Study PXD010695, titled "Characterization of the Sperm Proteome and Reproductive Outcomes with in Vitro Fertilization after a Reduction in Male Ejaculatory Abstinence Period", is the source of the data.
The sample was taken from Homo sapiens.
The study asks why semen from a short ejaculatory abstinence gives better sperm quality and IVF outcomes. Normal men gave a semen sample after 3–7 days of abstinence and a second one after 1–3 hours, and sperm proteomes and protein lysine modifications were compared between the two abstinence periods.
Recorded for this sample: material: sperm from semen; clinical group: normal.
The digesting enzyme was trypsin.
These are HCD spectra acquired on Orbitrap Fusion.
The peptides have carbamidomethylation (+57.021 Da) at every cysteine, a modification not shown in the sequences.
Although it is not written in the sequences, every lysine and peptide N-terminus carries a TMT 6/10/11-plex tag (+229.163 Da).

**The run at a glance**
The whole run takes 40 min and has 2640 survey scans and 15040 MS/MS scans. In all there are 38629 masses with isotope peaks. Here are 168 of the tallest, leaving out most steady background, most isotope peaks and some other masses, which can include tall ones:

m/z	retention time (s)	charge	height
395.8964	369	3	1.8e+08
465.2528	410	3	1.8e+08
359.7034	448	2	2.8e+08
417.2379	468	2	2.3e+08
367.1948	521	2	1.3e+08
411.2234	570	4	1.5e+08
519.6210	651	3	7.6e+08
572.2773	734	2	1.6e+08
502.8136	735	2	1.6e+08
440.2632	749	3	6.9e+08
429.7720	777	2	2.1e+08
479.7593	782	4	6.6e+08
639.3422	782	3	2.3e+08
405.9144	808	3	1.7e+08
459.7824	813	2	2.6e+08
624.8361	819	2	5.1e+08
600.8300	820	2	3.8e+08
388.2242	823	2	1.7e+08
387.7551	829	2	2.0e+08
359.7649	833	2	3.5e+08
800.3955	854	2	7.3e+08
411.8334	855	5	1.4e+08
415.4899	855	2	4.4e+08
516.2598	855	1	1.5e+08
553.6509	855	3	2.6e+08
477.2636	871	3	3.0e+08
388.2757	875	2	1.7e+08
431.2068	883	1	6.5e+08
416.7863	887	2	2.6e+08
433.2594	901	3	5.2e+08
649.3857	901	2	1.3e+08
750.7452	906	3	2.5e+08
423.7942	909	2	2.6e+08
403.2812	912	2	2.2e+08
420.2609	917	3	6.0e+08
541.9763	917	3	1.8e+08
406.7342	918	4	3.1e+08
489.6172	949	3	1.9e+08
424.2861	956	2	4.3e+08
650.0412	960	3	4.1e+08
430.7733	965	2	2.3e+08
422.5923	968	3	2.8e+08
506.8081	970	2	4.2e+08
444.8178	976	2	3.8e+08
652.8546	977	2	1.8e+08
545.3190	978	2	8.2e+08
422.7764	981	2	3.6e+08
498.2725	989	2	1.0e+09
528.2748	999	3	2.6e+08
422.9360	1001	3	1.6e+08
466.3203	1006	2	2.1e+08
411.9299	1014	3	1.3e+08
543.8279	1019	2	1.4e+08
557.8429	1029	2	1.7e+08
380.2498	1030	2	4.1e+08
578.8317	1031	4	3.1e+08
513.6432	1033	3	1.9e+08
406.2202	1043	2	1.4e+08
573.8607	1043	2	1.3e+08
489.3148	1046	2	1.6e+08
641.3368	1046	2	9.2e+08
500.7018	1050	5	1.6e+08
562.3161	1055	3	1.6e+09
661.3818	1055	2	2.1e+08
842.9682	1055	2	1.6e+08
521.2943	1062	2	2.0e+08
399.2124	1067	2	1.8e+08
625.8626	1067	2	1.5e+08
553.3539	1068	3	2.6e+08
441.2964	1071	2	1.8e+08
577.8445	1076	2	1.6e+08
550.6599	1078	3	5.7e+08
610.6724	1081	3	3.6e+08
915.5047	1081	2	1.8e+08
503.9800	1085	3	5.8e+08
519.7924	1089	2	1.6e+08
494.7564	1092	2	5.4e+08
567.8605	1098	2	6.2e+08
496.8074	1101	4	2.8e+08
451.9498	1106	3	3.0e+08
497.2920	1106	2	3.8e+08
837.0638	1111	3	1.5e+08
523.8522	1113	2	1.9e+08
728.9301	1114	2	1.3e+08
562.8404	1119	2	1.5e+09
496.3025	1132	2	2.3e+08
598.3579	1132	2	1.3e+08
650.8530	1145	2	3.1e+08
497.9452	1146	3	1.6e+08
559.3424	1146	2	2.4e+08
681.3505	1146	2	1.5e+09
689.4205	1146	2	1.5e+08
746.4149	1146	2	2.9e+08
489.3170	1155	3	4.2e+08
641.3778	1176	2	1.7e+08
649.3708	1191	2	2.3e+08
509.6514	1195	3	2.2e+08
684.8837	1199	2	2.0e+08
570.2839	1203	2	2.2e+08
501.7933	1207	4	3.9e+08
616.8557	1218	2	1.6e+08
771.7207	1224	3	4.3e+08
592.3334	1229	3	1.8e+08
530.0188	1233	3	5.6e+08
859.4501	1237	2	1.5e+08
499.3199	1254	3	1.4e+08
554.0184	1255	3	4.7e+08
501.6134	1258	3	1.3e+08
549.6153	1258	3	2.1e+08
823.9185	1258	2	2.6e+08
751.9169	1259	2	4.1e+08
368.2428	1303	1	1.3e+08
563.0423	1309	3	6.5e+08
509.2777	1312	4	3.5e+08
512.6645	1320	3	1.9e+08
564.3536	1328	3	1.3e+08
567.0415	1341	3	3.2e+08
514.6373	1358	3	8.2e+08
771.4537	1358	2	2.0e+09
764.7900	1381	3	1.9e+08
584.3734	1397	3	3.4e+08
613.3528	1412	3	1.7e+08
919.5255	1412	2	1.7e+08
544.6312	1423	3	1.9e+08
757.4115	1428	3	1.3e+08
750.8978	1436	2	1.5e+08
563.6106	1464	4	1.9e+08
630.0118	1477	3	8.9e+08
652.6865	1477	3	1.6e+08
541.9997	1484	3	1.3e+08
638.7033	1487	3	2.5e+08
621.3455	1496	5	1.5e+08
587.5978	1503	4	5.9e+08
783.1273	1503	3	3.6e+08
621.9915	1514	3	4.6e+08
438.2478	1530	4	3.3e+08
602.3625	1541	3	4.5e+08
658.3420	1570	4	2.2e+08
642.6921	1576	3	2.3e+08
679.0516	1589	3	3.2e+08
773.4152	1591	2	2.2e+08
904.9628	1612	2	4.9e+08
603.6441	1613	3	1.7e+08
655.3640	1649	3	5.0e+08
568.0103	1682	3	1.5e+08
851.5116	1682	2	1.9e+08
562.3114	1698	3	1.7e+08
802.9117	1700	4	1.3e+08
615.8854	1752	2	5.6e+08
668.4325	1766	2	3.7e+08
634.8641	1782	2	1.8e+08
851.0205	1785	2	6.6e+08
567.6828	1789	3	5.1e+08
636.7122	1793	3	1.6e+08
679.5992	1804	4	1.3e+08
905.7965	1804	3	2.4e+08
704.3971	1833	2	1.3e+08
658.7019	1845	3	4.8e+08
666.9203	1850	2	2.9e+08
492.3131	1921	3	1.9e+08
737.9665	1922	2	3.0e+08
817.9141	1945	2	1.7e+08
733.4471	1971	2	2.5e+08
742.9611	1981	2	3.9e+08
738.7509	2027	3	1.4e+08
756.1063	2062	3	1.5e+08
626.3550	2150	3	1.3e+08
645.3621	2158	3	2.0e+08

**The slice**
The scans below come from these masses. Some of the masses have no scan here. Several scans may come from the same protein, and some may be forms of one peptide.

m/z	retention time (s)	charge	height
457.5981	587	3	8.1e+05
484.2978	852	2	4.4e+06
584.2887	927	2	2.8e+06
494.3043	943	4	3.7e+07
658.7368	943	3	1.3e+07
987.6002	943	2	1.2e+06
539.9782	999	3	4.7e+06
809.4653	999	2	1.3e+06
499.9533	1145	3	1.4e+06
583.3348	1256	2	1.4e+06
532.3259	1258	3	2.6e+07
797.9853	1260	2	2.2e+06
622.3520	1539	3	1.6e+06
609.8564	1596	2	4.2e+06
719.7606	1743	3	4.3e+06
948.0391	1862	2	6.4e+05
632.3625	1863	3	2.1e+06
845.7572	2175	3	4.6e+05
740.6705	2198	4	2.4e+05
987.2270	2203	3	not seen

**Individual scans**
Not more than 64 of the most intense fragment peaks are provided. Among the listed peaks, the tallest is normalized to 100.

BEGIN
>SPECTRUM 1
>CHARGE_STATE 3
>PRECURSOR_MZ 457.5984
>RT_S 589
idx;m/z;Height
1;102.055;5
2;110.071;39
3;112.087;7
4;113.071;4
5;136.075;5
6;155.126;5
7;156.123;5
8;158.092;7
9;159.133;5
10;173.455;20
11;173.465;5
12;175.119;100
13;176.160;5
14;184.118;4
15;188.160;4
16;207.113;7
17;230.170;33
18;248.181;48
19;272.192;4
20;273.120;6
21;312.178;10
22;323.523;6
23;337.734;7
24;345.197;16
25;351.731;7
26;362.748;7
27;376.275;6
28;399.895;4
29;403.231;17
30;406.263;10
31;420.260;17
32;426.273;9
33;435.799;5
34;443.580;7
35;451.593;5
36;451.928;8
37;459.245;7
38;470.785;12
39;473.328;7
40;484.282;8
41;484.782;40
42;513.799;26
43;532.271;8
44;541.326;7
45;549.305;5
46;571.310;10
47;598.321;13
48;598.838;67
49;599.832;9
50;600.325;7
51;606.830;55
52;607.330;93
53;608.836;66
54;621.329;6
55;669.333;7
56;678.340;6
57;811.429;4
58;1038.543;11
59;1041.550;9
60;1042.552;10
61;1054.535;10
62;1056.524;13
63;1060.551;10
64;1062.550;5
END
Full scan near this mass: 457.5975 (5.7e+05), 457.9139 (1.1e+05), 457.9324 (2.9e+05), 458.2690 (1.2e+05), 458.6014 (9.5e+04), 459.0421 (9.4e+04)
Peptide matches:
#1 DKHEIDR - 0.99
From: G protein-coupled receptor kinase 3 (GRK3, P35626) (or a close relative)
What each peak is: 102.055 Imm-E, 110.071 Imm-H, 112.087 Imm-R-17, 158.092 y(1)-17, 175.119 y(1), 230.170 cleaved tag, 273.120 y(2)-17, 345.197 b(1), 351.731 b(2)(2+), 403.231 y(3), 420.260 b(3)(2+), 451.593 precursor-18(3+), 451.928 precursor-18(3+) M+1, 484.782 b(4)(2+), 513.799 y(6)(2+), 532.271 y(4), 541.326 b(5)(2+), 598.838 b(6)(2+), 669.333 y(5)

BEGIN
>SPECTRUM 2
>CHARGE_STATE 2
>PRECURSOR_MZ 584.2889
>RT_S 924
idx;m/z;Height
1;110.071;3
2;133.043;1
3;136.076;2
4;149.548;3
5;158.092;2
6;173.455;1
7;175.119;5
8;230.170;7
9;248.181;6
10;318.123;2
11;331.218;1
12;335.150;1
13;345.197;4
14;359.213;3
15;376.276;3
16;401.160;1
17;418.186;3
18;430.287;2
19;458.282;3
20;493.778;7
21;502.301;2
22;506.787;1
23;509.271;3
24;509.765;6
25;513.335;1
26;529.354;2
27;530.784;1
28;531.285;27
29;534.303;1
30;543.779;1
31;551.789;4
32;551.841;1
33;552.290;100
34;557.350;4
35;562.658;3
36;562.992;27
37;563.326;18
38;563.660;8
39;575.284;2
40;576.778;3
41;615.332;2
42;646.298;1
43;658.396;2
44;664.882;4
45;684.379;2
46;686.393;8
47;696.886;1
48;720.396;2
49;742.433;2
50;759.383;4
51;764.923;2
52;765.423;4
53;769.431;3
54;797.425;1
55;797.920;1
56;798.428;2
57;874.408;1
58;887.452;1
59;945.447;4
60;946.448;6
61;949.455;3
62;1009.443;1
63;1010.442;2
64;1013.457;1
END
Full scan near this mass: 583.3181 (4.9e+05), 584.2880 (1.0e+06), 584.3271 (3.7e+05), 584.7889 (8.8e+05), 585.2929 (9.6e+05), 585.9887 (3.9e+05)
Peptide matches:
#1 DLVEM[Oxidation]CR - 0.90
From: Vacuolar protein sorting-associated protein 35 (VPS35, Q96QK1)
What each peak is: 133.043 Imm-C(cam), 158.092 y(1)-17, 175.119 y(1), 230.170 cleaved tag, 318.123 y(2)-17, 335.150 y(2), 345.197 b(1), 418.186 y(3)-64, 430.287 a(2), 458.282 b(2), 529.354 a(3), 552.290 precursor-64(2+), 557.350 b(3), 575.284 precursor-18(2+), 646.298 y(5)-64, 658.396 a(4), 686.393 b(4), 759.383 y(6)-64, 769.431 b(5)-64

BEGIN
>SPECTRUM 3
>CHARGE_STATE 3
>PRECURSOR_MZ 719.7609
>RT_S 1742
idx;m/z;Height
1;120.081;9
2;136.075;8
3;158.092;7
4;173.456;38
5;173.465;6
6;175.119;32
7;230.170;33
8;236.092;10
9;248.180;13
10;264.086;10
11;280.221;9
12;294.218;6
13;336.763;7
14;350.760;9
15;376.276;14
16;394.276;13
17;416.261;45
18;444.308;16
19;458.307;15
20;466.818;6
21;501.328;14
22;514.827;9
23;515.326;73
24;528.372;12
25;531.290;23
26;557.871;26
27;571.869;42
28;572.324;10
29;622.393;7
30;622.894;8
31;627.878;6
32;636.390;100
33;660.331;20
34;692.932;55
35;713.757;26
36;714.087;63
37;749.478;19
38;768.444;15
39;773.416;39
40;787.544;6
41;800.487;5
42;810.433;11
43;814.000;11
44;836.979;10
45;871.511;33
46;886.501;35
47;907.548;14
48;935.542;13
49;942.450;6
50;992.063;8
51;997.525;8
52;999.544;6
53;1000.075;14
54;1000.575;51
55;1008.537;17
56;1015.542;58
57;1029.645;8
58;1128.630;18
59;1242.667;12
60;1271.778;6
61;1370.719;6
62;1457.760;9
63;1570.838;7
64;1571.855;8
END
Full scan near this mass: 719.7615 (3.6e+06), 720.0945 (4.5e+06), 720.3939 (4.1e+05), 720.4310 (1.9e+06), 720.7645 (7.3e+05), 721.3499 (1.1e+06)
Peptide matches:
#1 KLSQNIEILEDQIR - 0.99
From: Protein FAM81B (FAM81B, Q96LP2)
What each peak is: 158.092 y(1)-17, 175.119 y(1), 230.170 cleaved tag, 294.218 b(1)(2+), 350.760 b(2)(2+), 394.276 b(3)(2+), 416.261 y(3), 458.307 b(4)(2+), 515.326 b(5)(2+), 531.290 y(4), 571.869 b(6)(2+), 627.878 b(7)-17(2+), 636.390 b(7)(2+), 660.331 y(5), 692.932 b(8)(2+), 713.757 precursor-18(3+), 714.087 precursor-17(3+), 749.478 b(9)(2+), 773.416 y(6), 787.544 b(3), 814.000 b(10)(2+), 871.511 b(11)(2+), 886.501 y(7), 935.542 b(12)(2+), 997.525 y(8)-18, 1015.542 y(8), 1029.645 b(5), 1128.630 y(9), 1242.667 y(10), 1271.778 b(7), 1370.719 y(11), 1457.760 y(12), 1570.838 y(13), 1571.855 y(13) M+1

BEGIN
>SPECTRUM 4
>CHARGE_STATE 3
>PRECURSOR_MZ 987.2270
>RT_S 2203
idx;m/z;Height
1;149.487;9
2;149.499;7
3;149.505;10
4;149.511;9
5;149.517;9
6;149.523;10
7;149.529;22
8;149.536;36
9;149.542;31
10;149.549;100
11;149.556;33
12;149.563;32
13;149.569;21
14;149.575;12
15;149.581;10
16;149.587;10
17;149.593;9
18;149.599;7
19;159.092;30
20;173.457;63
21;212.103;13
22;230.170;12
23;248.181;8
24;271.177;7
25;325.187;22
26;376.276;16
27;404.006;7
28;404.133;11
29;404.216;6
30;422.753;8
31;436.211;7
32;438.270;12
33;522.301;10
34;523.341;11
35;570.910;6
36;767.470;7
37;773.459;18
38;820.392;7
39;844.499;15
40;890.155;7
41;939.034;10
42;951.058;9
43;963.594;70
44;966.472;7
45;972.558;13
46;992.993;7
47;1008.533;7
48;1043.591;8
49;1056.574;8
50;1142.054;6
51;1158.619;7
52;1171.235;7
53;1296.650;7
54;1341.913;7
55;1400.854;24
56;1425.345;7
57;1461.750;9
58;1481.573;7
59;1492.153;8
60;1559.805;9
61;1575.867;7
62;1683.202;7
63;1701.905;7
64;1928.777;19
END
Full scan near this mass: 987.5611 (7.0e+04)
Peptide matches:
#1 VTTELAQADSSQVPNLIPVLMFK - 0.90
From: Focadhesin (FOCAD, Q5VW36)
What each peak is: 230.170 cleaved tag, 325.187 QVP internal, 376.276 y(1), 438.270 PNLI internal, 523.341 y(2), 767.470 y(4), 773.459 b(5), 844.499 b(6), 963.594 y(6), 972.558 b(7), 1043.591 b(8), 1158.619 b(9), 1400.854 y(10), 1559.805 b(13)

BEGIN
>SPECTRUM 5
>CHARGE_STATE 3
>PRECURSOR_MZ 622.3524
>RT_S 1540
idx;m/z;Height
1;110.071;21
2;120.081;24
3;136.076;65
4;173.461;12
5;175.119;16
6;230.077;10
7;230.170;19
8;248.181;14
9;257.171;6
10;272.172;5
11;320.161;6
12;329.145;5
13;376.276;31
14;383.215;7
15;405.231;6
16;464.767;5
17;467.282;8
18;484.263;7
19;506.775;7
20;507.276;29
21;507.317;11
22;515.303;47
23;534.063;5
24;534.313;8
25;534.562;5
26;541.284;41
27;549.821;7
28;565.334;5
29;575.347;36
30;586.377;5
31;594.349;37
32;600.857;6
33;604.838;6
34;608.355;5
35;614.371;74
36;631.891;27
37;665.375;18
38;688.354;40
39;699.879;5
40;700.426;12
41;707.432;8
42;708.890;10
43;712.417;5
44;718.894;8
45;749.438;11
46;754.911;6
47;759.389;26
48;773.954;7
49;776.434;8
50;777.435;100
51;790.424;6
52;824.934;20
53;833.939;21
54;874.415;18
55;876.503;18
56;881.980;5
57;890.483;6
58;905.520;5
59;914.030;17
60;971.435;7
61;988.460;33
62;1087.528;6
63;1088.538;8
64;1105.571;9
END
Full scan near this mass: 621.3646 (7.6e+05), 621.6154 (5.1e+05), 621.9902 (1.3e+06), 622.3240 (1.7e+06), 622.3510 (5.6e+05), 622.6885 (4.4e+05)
Peptide matches: no confident match
Seems to contain ions of: LGDVYVNDAFGTAHR, 3+, precursor 621.99. Ions: 175.119 y(1), 383.215 y(3), 484.263 y(4), 515.303 b(3), 541.284 y(5), 614.371 b(4), 688.354 y(6), 759.389 y(7), 777.435 b(5), 874.415 y(8), 876.503 b(6), 988.460 y(9), 1087.528 y(10), 1105.571 b(8)

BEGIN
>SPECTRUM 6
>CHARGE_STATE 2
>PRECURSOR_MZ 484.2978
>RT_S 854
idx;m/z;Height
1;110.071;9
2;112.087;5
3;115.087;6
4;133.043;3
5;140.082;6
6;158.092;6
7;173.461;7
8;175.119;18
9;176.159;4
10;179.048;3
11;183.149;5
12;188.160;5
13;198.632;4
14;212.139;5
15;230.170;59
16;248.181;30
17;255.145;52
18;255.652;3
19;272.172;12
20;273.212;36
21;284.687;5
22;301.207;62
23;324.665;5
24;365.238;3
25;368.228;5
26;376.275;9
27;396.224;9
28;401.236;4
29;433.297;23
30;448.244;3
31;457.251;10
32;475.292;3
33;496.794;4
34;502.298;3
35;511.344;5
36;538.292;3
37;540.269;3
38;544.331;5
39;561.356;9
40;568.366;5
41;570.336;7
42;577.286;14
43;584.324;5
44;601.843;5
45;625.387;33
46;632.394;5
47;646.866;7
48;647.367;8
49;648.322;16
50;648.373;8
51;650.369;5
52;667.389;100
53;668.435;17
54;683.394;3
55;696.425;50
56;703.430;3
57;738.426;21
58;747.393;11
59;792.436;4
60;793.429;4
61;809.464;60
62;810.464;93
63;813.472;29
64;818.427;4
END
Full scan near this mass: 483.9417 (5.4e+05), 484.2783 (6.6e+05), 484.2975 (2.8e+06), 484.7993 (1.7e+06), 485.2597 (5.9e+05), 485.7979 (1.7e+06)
Peptide matches:
#1 APLGGAPR - 0.99
From: Phosphomevalonate kinase (PMVK, Q15126)
What each peak is: 112.087 Imm-R-17, 158.092 y(1)-17, 175.119 y(1), 230.170 cleaved tag, 255.145 y(2)-17, 272.172 y(2), 273.212 a(1), 301.207 b(1), 396.224 PLGGA internal, 457.251 y(5), 475.292 precursor-18(2+), 511.344 b(3), 568.366 b(4), 570.336 y(6), 625.387 b(5), 650.369 y(7)-17, 667.389 y(7), 696.425 b(6)

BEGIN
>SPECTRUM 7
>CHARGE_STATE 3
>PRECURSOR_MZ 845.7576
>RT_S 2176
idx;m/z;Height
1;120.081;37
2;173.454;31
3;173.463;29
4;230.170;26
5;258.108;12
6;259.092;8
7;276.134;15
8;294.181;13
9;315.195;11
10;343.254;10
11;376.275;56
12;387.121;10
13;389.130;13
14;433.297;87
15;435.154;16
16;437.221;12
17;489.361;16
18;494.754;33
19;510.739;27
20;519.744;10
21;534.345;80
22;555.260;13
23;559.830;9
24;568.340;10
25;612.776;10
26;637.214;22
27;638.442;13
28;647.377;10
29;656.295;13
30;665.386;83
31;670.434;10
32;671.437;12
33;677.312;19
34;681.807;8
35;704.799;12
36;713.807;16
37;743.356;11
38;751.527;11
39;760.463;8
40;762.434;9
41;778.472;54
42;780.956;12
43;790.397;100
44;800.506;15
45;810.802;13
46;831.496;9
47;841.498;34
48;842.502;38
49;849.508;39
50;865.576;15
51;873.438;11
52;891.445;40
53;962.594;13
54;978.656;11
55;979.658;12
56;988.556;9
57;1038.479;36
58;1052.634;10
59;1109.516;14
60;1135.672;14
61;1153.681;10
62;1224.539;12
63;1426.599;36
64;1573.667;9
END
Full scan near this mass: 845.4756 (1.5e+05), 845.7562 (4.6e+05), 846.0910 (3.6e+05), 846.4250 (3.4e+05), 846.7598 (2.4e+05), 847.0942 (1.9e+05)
Peptide matches:
#1 ADCTITM[Oxidation]ADSDFLALMTGK - 0.99
From: Sterol carrier protein 2 (SCP2, P22307)
What each peak is: 120.081 Imm-F, 230.170 cleaved tag, 376.275 y(1), 389.130 ADSD internal, 433.297 y(2), 435.154 TM[Oxidation]AD internal, 534.345 y(3), 647.377 y(4)-18, 665.386 y(4), 677.312 b(4), 760.463 y(5)-18, 778.472 y(5), 790.397 b(5), 831.496 y(6)-18, 849.508 y(6), 873.438 y(14)(2+), 891.445 b(6), 962.594 y(7), 1038.479 b(7), 1109.516 b(8), 1224.539 b(9), 1426.599 b(11), 1573.667 b(12)

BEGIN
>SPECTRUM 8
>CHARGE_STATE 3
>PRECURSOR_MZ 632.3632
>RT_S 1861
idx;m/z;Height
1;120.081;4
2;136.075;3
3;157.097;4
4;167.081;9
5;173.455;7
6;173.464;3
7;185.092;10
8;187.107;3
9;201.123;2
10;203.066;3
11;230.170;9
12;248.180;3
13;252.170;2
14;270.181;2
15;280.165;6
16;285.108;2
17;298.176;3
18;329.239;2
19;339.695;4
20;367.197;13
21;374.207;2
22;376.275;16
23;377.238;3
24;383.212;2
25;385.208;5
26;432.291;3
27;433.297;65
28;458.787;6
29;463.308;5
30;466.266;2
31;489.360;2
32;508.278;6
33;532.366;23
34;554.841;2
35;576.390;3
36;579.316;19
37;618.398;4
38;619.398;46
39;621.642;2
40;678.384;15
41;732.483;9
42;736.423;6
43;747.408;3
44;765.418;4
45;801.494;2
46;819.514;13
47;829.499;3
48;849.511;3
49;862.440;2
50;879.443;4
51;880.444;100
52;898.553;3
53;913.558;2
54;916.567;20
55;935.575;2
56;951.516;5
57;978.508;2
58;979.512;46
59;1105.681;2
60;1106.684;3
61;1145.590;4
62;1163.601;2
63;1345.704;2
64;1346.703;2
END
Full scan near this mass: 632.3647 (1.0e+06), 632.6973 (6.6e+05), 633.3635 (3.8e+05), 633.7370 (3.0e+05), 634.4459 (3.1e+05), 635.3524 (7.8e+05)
Peptide matches:
#1 FMAVSDVPSLSVGK - 0.99
From: Focadhesin (FOCAD, Q5VW36)
What each peak is: 120.081 Imm-F, 157.097 VG internal, 167.081 PS-18 internal, 185.092 PS internal, 187.107 VS internal, 201.123 SL internal, 203.066 SD internal, 230.170 cleaved tag, 280.165 PSL-18 internal, 298.176 PSL internal, 376.275 y(1), 377.238 b(1), 385.208 PSLS internal, 433.297 y(2), 458.787 y(7)(2+), 508.278 b(2), 532.366 y(3), 579.316 b(3), 619.398 y(4), 678.384 b(4), 732.483 y(5), 747.408 b(5)-18, 765.418 b(5), 819.514 y(6), 862.440 b(6)-18, 880.444 b(6), 898.553 y(7)-18, 916.567 y(7), 951.516 a(7), 979.512 b(7), 1145.590 b(9)-18, 1163.601 b(9), 1345.704 b(11)-18, 1346.703 b(11)-18 M+1

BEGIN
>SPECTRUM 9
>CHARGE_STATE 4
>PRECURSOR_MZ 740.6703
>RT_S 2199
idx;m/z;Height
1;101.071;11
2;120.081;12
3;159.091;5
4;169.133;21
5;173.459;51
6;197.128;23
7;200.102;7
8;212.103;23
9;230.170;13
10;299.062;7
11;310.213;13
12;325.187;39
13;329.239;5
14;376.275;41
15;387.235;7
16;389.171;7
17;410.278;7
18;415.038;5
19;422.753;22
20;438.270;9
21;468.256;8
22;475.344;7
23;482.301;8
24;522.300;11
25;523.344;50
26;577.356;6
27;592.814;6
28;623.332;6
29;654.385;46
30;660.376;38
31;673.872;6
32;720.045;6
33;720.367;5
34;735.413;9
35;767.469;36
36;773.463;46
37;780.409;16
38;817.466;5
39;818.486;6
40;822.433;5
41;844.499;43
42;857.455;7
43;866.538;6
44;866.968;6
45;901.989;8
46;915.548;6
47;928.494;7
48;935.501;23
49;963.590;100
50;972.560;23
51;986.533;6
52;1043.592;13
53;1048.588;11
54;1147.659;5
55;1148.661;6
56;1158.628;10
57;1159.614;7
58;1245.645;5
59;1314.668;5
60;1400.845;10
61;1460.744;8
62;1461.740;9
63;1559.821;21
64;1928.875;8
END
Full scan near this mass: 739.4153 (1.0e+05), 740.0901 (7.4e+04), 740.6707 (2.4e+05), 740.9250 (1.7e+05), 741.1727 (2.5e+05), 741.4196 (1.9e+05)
Same neutral mass as scan 4, in a different charge state and at about the same time. The peaks in common include scan 4's b(8), b(9), b(13), y(1), y(2), y(4), y(6) and y(10).
Peptide matches:
#1 VTTELAQADSSQVPNLIPVLMFK - 0.99
From: Focadhesin (FOCAD, Q5VW36)
What each peak is: 101.071 Imm-Q, 120.081 Imm-F, 169.133 VP-28 internal, 197.128 VP internal, 200.102 AQ internal, 212.103 PN internal, 230.170 cleaved tag, 310.213 IPV internal, 325.187 QVP internal, 329.239 b(1), 376.275 y(1), 438.270 PNLI internal, 482.301 y(6)(2+), 523.344 y(2), 654.385 y(3), 660.376 b(4), 767.469 y(4), 773.463 b(5), 844.499 b(6), 866.538 y(5), 963.590 y(6), 972.560 b(7), 1043.592 b(8), 1158.628 b(9), 1245.645 b(10), 1314.668 b(11)-18, 1400.845 y(10), 1460.744 b(12), 1461.740 b(12) M+1, 1559.821 b(13)

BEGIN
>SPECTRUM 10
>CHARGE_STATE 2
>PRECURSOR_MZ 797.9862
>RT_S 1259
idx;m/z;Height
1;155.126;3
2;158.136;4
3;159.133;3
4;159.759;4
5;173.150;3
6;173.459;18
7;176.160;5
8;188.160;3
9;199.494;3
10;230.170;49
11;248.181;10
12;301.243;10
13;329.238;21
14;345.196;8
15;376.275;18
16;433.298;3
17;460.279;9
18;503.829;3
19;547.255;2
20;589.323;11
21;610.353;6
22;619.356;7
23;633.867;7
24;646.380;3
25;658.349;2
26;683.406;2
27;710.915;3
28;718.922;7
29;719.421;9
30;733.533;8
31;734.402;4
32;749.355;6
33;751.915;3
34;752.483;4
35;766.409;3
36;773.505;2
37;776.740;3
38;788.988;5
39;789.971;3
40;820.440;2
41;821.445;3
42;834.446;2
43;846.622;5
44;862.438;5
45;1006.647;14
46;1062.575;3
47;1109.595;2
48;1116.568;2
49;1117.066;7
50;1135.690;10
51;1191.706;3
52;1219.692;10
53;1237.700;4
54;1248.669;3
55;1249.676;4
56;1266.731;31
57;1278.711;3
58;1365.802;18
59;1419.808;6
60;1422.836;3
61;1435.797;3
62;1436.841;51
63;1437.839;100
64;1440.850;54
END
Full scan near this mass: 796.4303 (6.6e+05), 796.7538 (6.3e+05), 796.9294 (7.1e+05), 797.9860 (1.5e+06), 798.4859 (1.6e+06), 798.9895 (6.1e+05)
Peptide matches:
#1 VMECLKK - 0.99
From: Vacuolar protein sorting-associated protein 35 (VPS35, Q96QK1)
What each peak is: 230.170 cleaved tag, 301.243 a(1), 329.238 b(1), 376.275 y(1), 460.279 b(2), 503.829 y(4)(2+), 589.323 b(3), 610.353 b(6)(2+), 633.867 y(6)(2+), 733.533 y(2), 749.355 b(4), 834.446 a(5), 846.622 y(3), 862.438 b(5), 1006.647 y(4), 1135.690 y(5), 1191.706 a(6), 1219.692 b(6), 1266.731 y(6)

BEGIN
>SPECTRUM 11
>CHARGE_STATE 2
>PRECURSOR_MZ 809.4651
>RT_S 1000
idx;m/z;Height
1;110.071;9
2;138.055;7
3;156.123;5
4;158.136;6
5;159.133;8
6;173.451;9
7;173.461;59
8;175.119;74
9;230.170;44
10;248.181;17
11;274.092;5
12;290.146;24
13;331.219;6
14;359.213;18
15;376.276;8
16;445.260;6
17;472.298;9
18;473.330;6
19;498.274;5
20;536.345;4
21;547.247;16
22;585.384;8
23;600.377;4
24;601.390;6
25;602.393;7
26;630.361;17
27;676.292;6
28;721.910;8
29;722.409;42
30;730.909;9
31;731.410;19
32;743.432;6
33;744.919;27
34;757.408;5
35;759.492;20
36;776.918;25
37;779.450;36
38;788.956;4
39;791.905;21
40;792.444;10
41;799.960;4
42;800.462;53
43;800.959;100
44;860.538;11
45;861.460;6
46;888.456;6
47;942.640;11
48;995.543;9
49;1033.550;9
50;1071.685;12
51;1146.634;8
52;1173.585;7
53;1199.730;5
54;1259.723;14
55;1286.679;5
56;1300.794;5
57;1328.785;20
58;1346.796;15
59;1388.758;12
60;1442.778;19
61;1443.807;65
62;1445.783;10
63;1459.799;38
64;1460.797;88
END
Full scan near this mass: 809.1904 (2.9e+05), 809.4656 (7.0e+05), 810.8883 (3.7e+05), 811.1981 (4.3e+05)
Peptide matches:
#1 EILKEQEN[Deamidated]R - 0.99
From: Parkinson disease protein 7 (PARK7, Q99497)
What each peak is: 175.119 y(1), 230.170 cleaved tag, 290.146 y(2), 331.219 a(1), 359.213 b(1), 472.298 b(2), 536.345 b(5)(2+), 547.247 y(4), 585.384 b(3), 600.377 b(6)(2+), 630.361 y(8)(2+), 676.292 y(5), 722.409 b(8)(2+), 800.462 precursor-18(2+), 800.959 precursor-17(2+), 942.640 b(4), 1033.550 y(6), 1071.685 b(5), 1146.634 y(7), 1199.730 b(6), 1259.723 y(8), 1300.794 a(7), 1328.785 b(7), 1443.807 b(8)

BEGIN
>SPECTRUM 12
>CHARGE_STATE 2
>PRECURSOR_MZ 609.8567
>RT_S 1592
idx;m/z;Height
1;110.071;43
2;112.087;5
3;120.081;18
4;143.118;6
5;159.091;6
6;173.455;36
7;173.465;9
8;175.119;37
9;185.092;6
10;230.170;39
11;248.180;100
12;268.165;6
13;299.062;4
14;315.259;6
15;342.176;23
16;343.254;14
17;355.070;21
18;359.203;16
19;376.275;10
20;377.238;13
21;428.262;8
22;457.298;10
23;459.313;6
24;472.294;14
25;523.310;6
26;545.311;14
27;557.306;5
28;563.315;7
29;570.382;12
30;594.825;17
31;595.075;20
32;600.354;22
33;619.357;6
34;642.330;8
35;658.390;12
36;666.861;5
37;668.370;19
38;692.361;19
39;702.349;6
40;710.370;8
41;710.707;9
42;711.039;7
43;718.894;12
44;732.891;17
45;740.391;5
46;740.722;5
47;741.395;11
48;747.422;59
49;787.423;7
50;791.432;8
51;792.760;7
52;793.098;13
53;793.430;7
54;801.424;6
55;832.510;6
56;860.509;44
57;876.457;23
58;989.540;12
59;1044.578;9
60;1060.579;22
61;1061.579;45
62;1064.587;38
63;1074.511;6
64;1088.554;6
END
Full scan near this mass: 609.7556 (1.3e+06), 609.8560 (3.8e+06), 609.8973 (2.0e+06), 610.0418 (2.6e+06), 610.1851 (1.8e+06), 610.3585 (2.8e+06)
Peptide matches:
#1 LEQFIPSR - 0.99
From: Choline kinase alpha (CHKA, P35790)
What each peak is: 112.087 Imm-R-17, 120.081 Imm-F, 175.119 y(1), 230.170 cleaved tag, 315.259 a(1), 342.176 y(3)-17, 343.254 b(1), 359.203 y(3), 472.294 b(2), 600.354 b(3), 619.357 y(5), 747.422 b(4), 832.510 a(5), 860.509 b(5), 876.457 y(7)

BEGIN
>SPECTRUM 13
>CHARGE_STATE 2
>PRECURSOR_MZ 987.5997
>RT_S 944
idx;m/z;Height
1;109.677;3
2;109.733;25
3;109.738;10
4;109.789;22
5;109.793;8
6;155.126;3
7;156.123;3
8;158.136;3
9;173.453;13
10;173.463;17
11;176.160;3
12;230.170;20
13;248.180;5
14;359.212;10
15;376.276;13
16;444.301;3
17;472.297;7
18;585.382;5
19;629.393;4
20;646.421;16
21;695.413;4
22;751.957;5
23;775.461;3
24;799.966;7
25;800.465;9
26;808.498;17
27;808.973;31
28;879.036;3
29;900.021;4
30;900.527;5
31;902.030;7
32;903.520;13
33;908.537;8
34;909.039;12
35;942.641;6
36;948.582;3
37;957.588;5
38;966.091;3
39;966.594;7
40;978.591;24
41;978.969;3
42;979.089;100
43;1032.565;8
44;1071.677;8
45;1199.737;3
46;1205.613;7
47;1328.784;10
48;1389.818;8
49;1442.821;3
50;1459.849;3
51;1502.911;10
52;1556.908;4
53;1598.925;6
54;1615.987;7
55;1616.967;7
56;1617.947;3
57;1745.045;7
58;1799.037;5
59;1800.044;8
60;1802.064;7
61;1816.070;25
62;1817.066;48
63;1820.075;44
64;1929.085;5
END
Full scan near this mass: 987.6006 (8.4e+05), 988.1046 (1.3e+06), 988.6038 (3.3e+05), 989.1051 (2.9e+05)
Against scan 11, the neutral mass is about 356.27 Da heavier. Recurring here: that scan's b(1), b(2), b(3), b(4), b(5), b(6) and b(7). Shifted by that mass: scan 11's y(2) to 646.421 (y(3) here), y(4) to 903.520 (y(5) here), y(5) to 1032.565 (y(6) here), y(6) to 1389.818 (y(7) here), y(7) to 1502.911 (y(8) here).
Peptide matches:
#1 EILKEQENRK - 0.99
From: Parkinson disease protein 7 (PARK7, Q99497)
What each peak is: 230.170 cleaved tag, 359.212 b(1), 376.276 y(1), 444.301 a(2), 472.297 b(2), 585.382 b(3), 629.393 y(3)-17, 646.421 y(3), 695.413 y(7)(2+), 751.957 y(8)(2+), 775.461 y(4), 799.966 b(9)(2+), 800.465 b(9)(2+) M+1, 808.498 y(9)(2+), 903.520 y(5), 942.641 b(4), 978.591 precursor-18(2+), 979.089 precursor-17(2+), 1032.565 y(6), 1071.677 b(5), 1199.737 b(6), 1328.784 b(7), 1389.818 y(7), 1442.821 b(8), 1502.911 y(8), 1598.925 b(9), 1615.987 y(9)

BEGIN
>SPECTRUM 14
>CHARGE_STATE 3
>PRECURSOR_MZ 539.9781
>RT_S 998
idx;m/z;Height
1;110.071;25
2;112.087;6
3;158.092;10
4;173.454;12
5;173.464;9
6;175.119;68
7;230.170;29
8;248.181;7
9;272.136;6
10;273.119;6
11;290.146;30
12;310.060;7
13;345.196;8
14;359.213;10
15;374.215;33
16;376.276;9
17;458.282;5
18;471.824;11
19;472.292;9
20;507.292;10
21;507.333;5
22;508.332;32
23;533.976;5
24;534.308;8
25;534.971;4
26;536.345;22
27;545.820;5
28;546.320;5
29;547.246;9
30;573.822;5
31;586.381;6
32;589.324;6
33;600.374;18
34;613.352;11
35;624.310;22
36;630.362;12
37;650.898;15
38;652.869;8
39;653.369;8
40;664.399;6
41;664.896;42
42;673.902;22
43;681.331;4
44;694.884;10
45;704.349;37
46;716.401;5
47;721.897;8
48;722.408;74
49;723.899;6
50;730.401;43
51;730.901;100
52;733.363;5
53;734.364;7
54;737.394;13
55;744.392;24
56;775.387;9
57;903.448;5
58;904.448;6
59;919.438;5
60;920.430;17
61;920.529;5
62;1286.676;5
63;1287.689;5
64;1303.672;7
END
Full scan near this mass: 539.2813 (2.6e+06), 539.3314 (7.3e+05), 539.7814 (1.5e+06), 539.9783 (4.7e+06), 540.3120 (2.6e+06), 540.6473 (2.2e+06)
Same neutral mass as scan 11, at another charge and at about the same time. Shared peaks include scan 11's b(2), b(5)(2+), b(6)(2+), b(8)(2+), y(1), y(2), y(4) and y(8)(2+).
Peptide matches:
#1 EILKEQEN[Deamidated]R - 0.99
From: Parkinson disease protein 7 (PARK7, Q99497)
What each peak is: 112.087 Imm-R-17, 158.092 y(1)-17, 175.119 y(1), 230.170 cleaved tag, 272.136 y(2)-18, 273.119 y(2)-17, 290.146 y(2), 359.213 b(1), 471.824 b(4)(2+), 472.292 b(2), 533.976 precursor-18(3+), 534.308 precursor-17(3+), 536.345 b(5)(2+), 547.246 y(4), 573.822 y(7)(2+), 600.374 b(6)(2+), 630.362 y(8)(2+), 664.896 b(7)(2+), 722.408 b(8)(2+)

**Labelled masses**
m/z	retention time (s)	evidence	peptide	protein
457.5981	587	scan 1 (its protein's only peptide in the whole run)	DKHEIDR	GRK3 (or a close relative) (rests on one peptide)
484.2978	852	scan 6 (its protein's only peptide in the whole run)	APLGGAPR	PMVK (rests on one peptide)
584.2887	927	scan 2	DLVEM[Oxidation]CR	VPS35
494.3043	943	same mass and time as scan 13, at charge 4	EILKEQENRK	PARK7
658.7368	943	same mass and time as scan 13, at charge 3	EILKEQENRK	PARK7
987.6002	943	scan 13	EILKEQENRK	PARK7
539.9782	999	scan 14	EILKEQEN[Deamidated]R	PARK7
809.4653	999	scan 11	EILKEQEN[Deamidated]R	PARK7
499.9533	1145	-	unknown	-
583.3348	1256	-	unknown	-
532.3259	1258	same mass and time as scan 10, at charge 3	VMECLKK	VPS35
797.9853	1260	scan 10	VMECLKK	VPS35
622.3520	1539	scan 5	unknown	-
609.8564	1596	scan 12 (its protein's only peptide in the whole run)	LEQFIPSR	CHKA (rests on one peptide)
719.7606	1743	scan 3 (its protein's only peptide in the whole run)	KLSQNIEILEDQIR	FAM81B (rests on one peptide)
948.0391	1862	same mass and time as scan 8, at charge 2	FMAVSDVPSLSVGK	FOCAD
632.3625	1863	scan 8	FMAVSDVPSLSVGK	FOCAD
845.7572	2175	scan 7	ADCTITM[Oxidation]ADSDFLALMTGK	SCP2
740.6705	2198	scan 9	VTTELAQADSSQVPNLIPVLMFK	FOCAD
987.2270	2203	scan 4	VTTELAQADSSQVPNLIPVLMFK	FOCAD

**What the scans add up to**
- Scans 2 and 10: 2 peptides of Vacuolar protein sorting-associated protein 35 (VPS35, Q96QK1). These scans cover residues 132-138 and 696-702 of its 796 residues.
- Scans 4, 8 and 9: 2 peptides of Focadhesin (FOCAD, Q5VW36). These scans cover residues 474-496 and 564-577 of its 1801 residues.
- Scans 11, 13 and 14: 2 peptides of Parkinson disease protein 7 (PARK7, Q99497). These scans cover residues 90-99 of its 189 residues.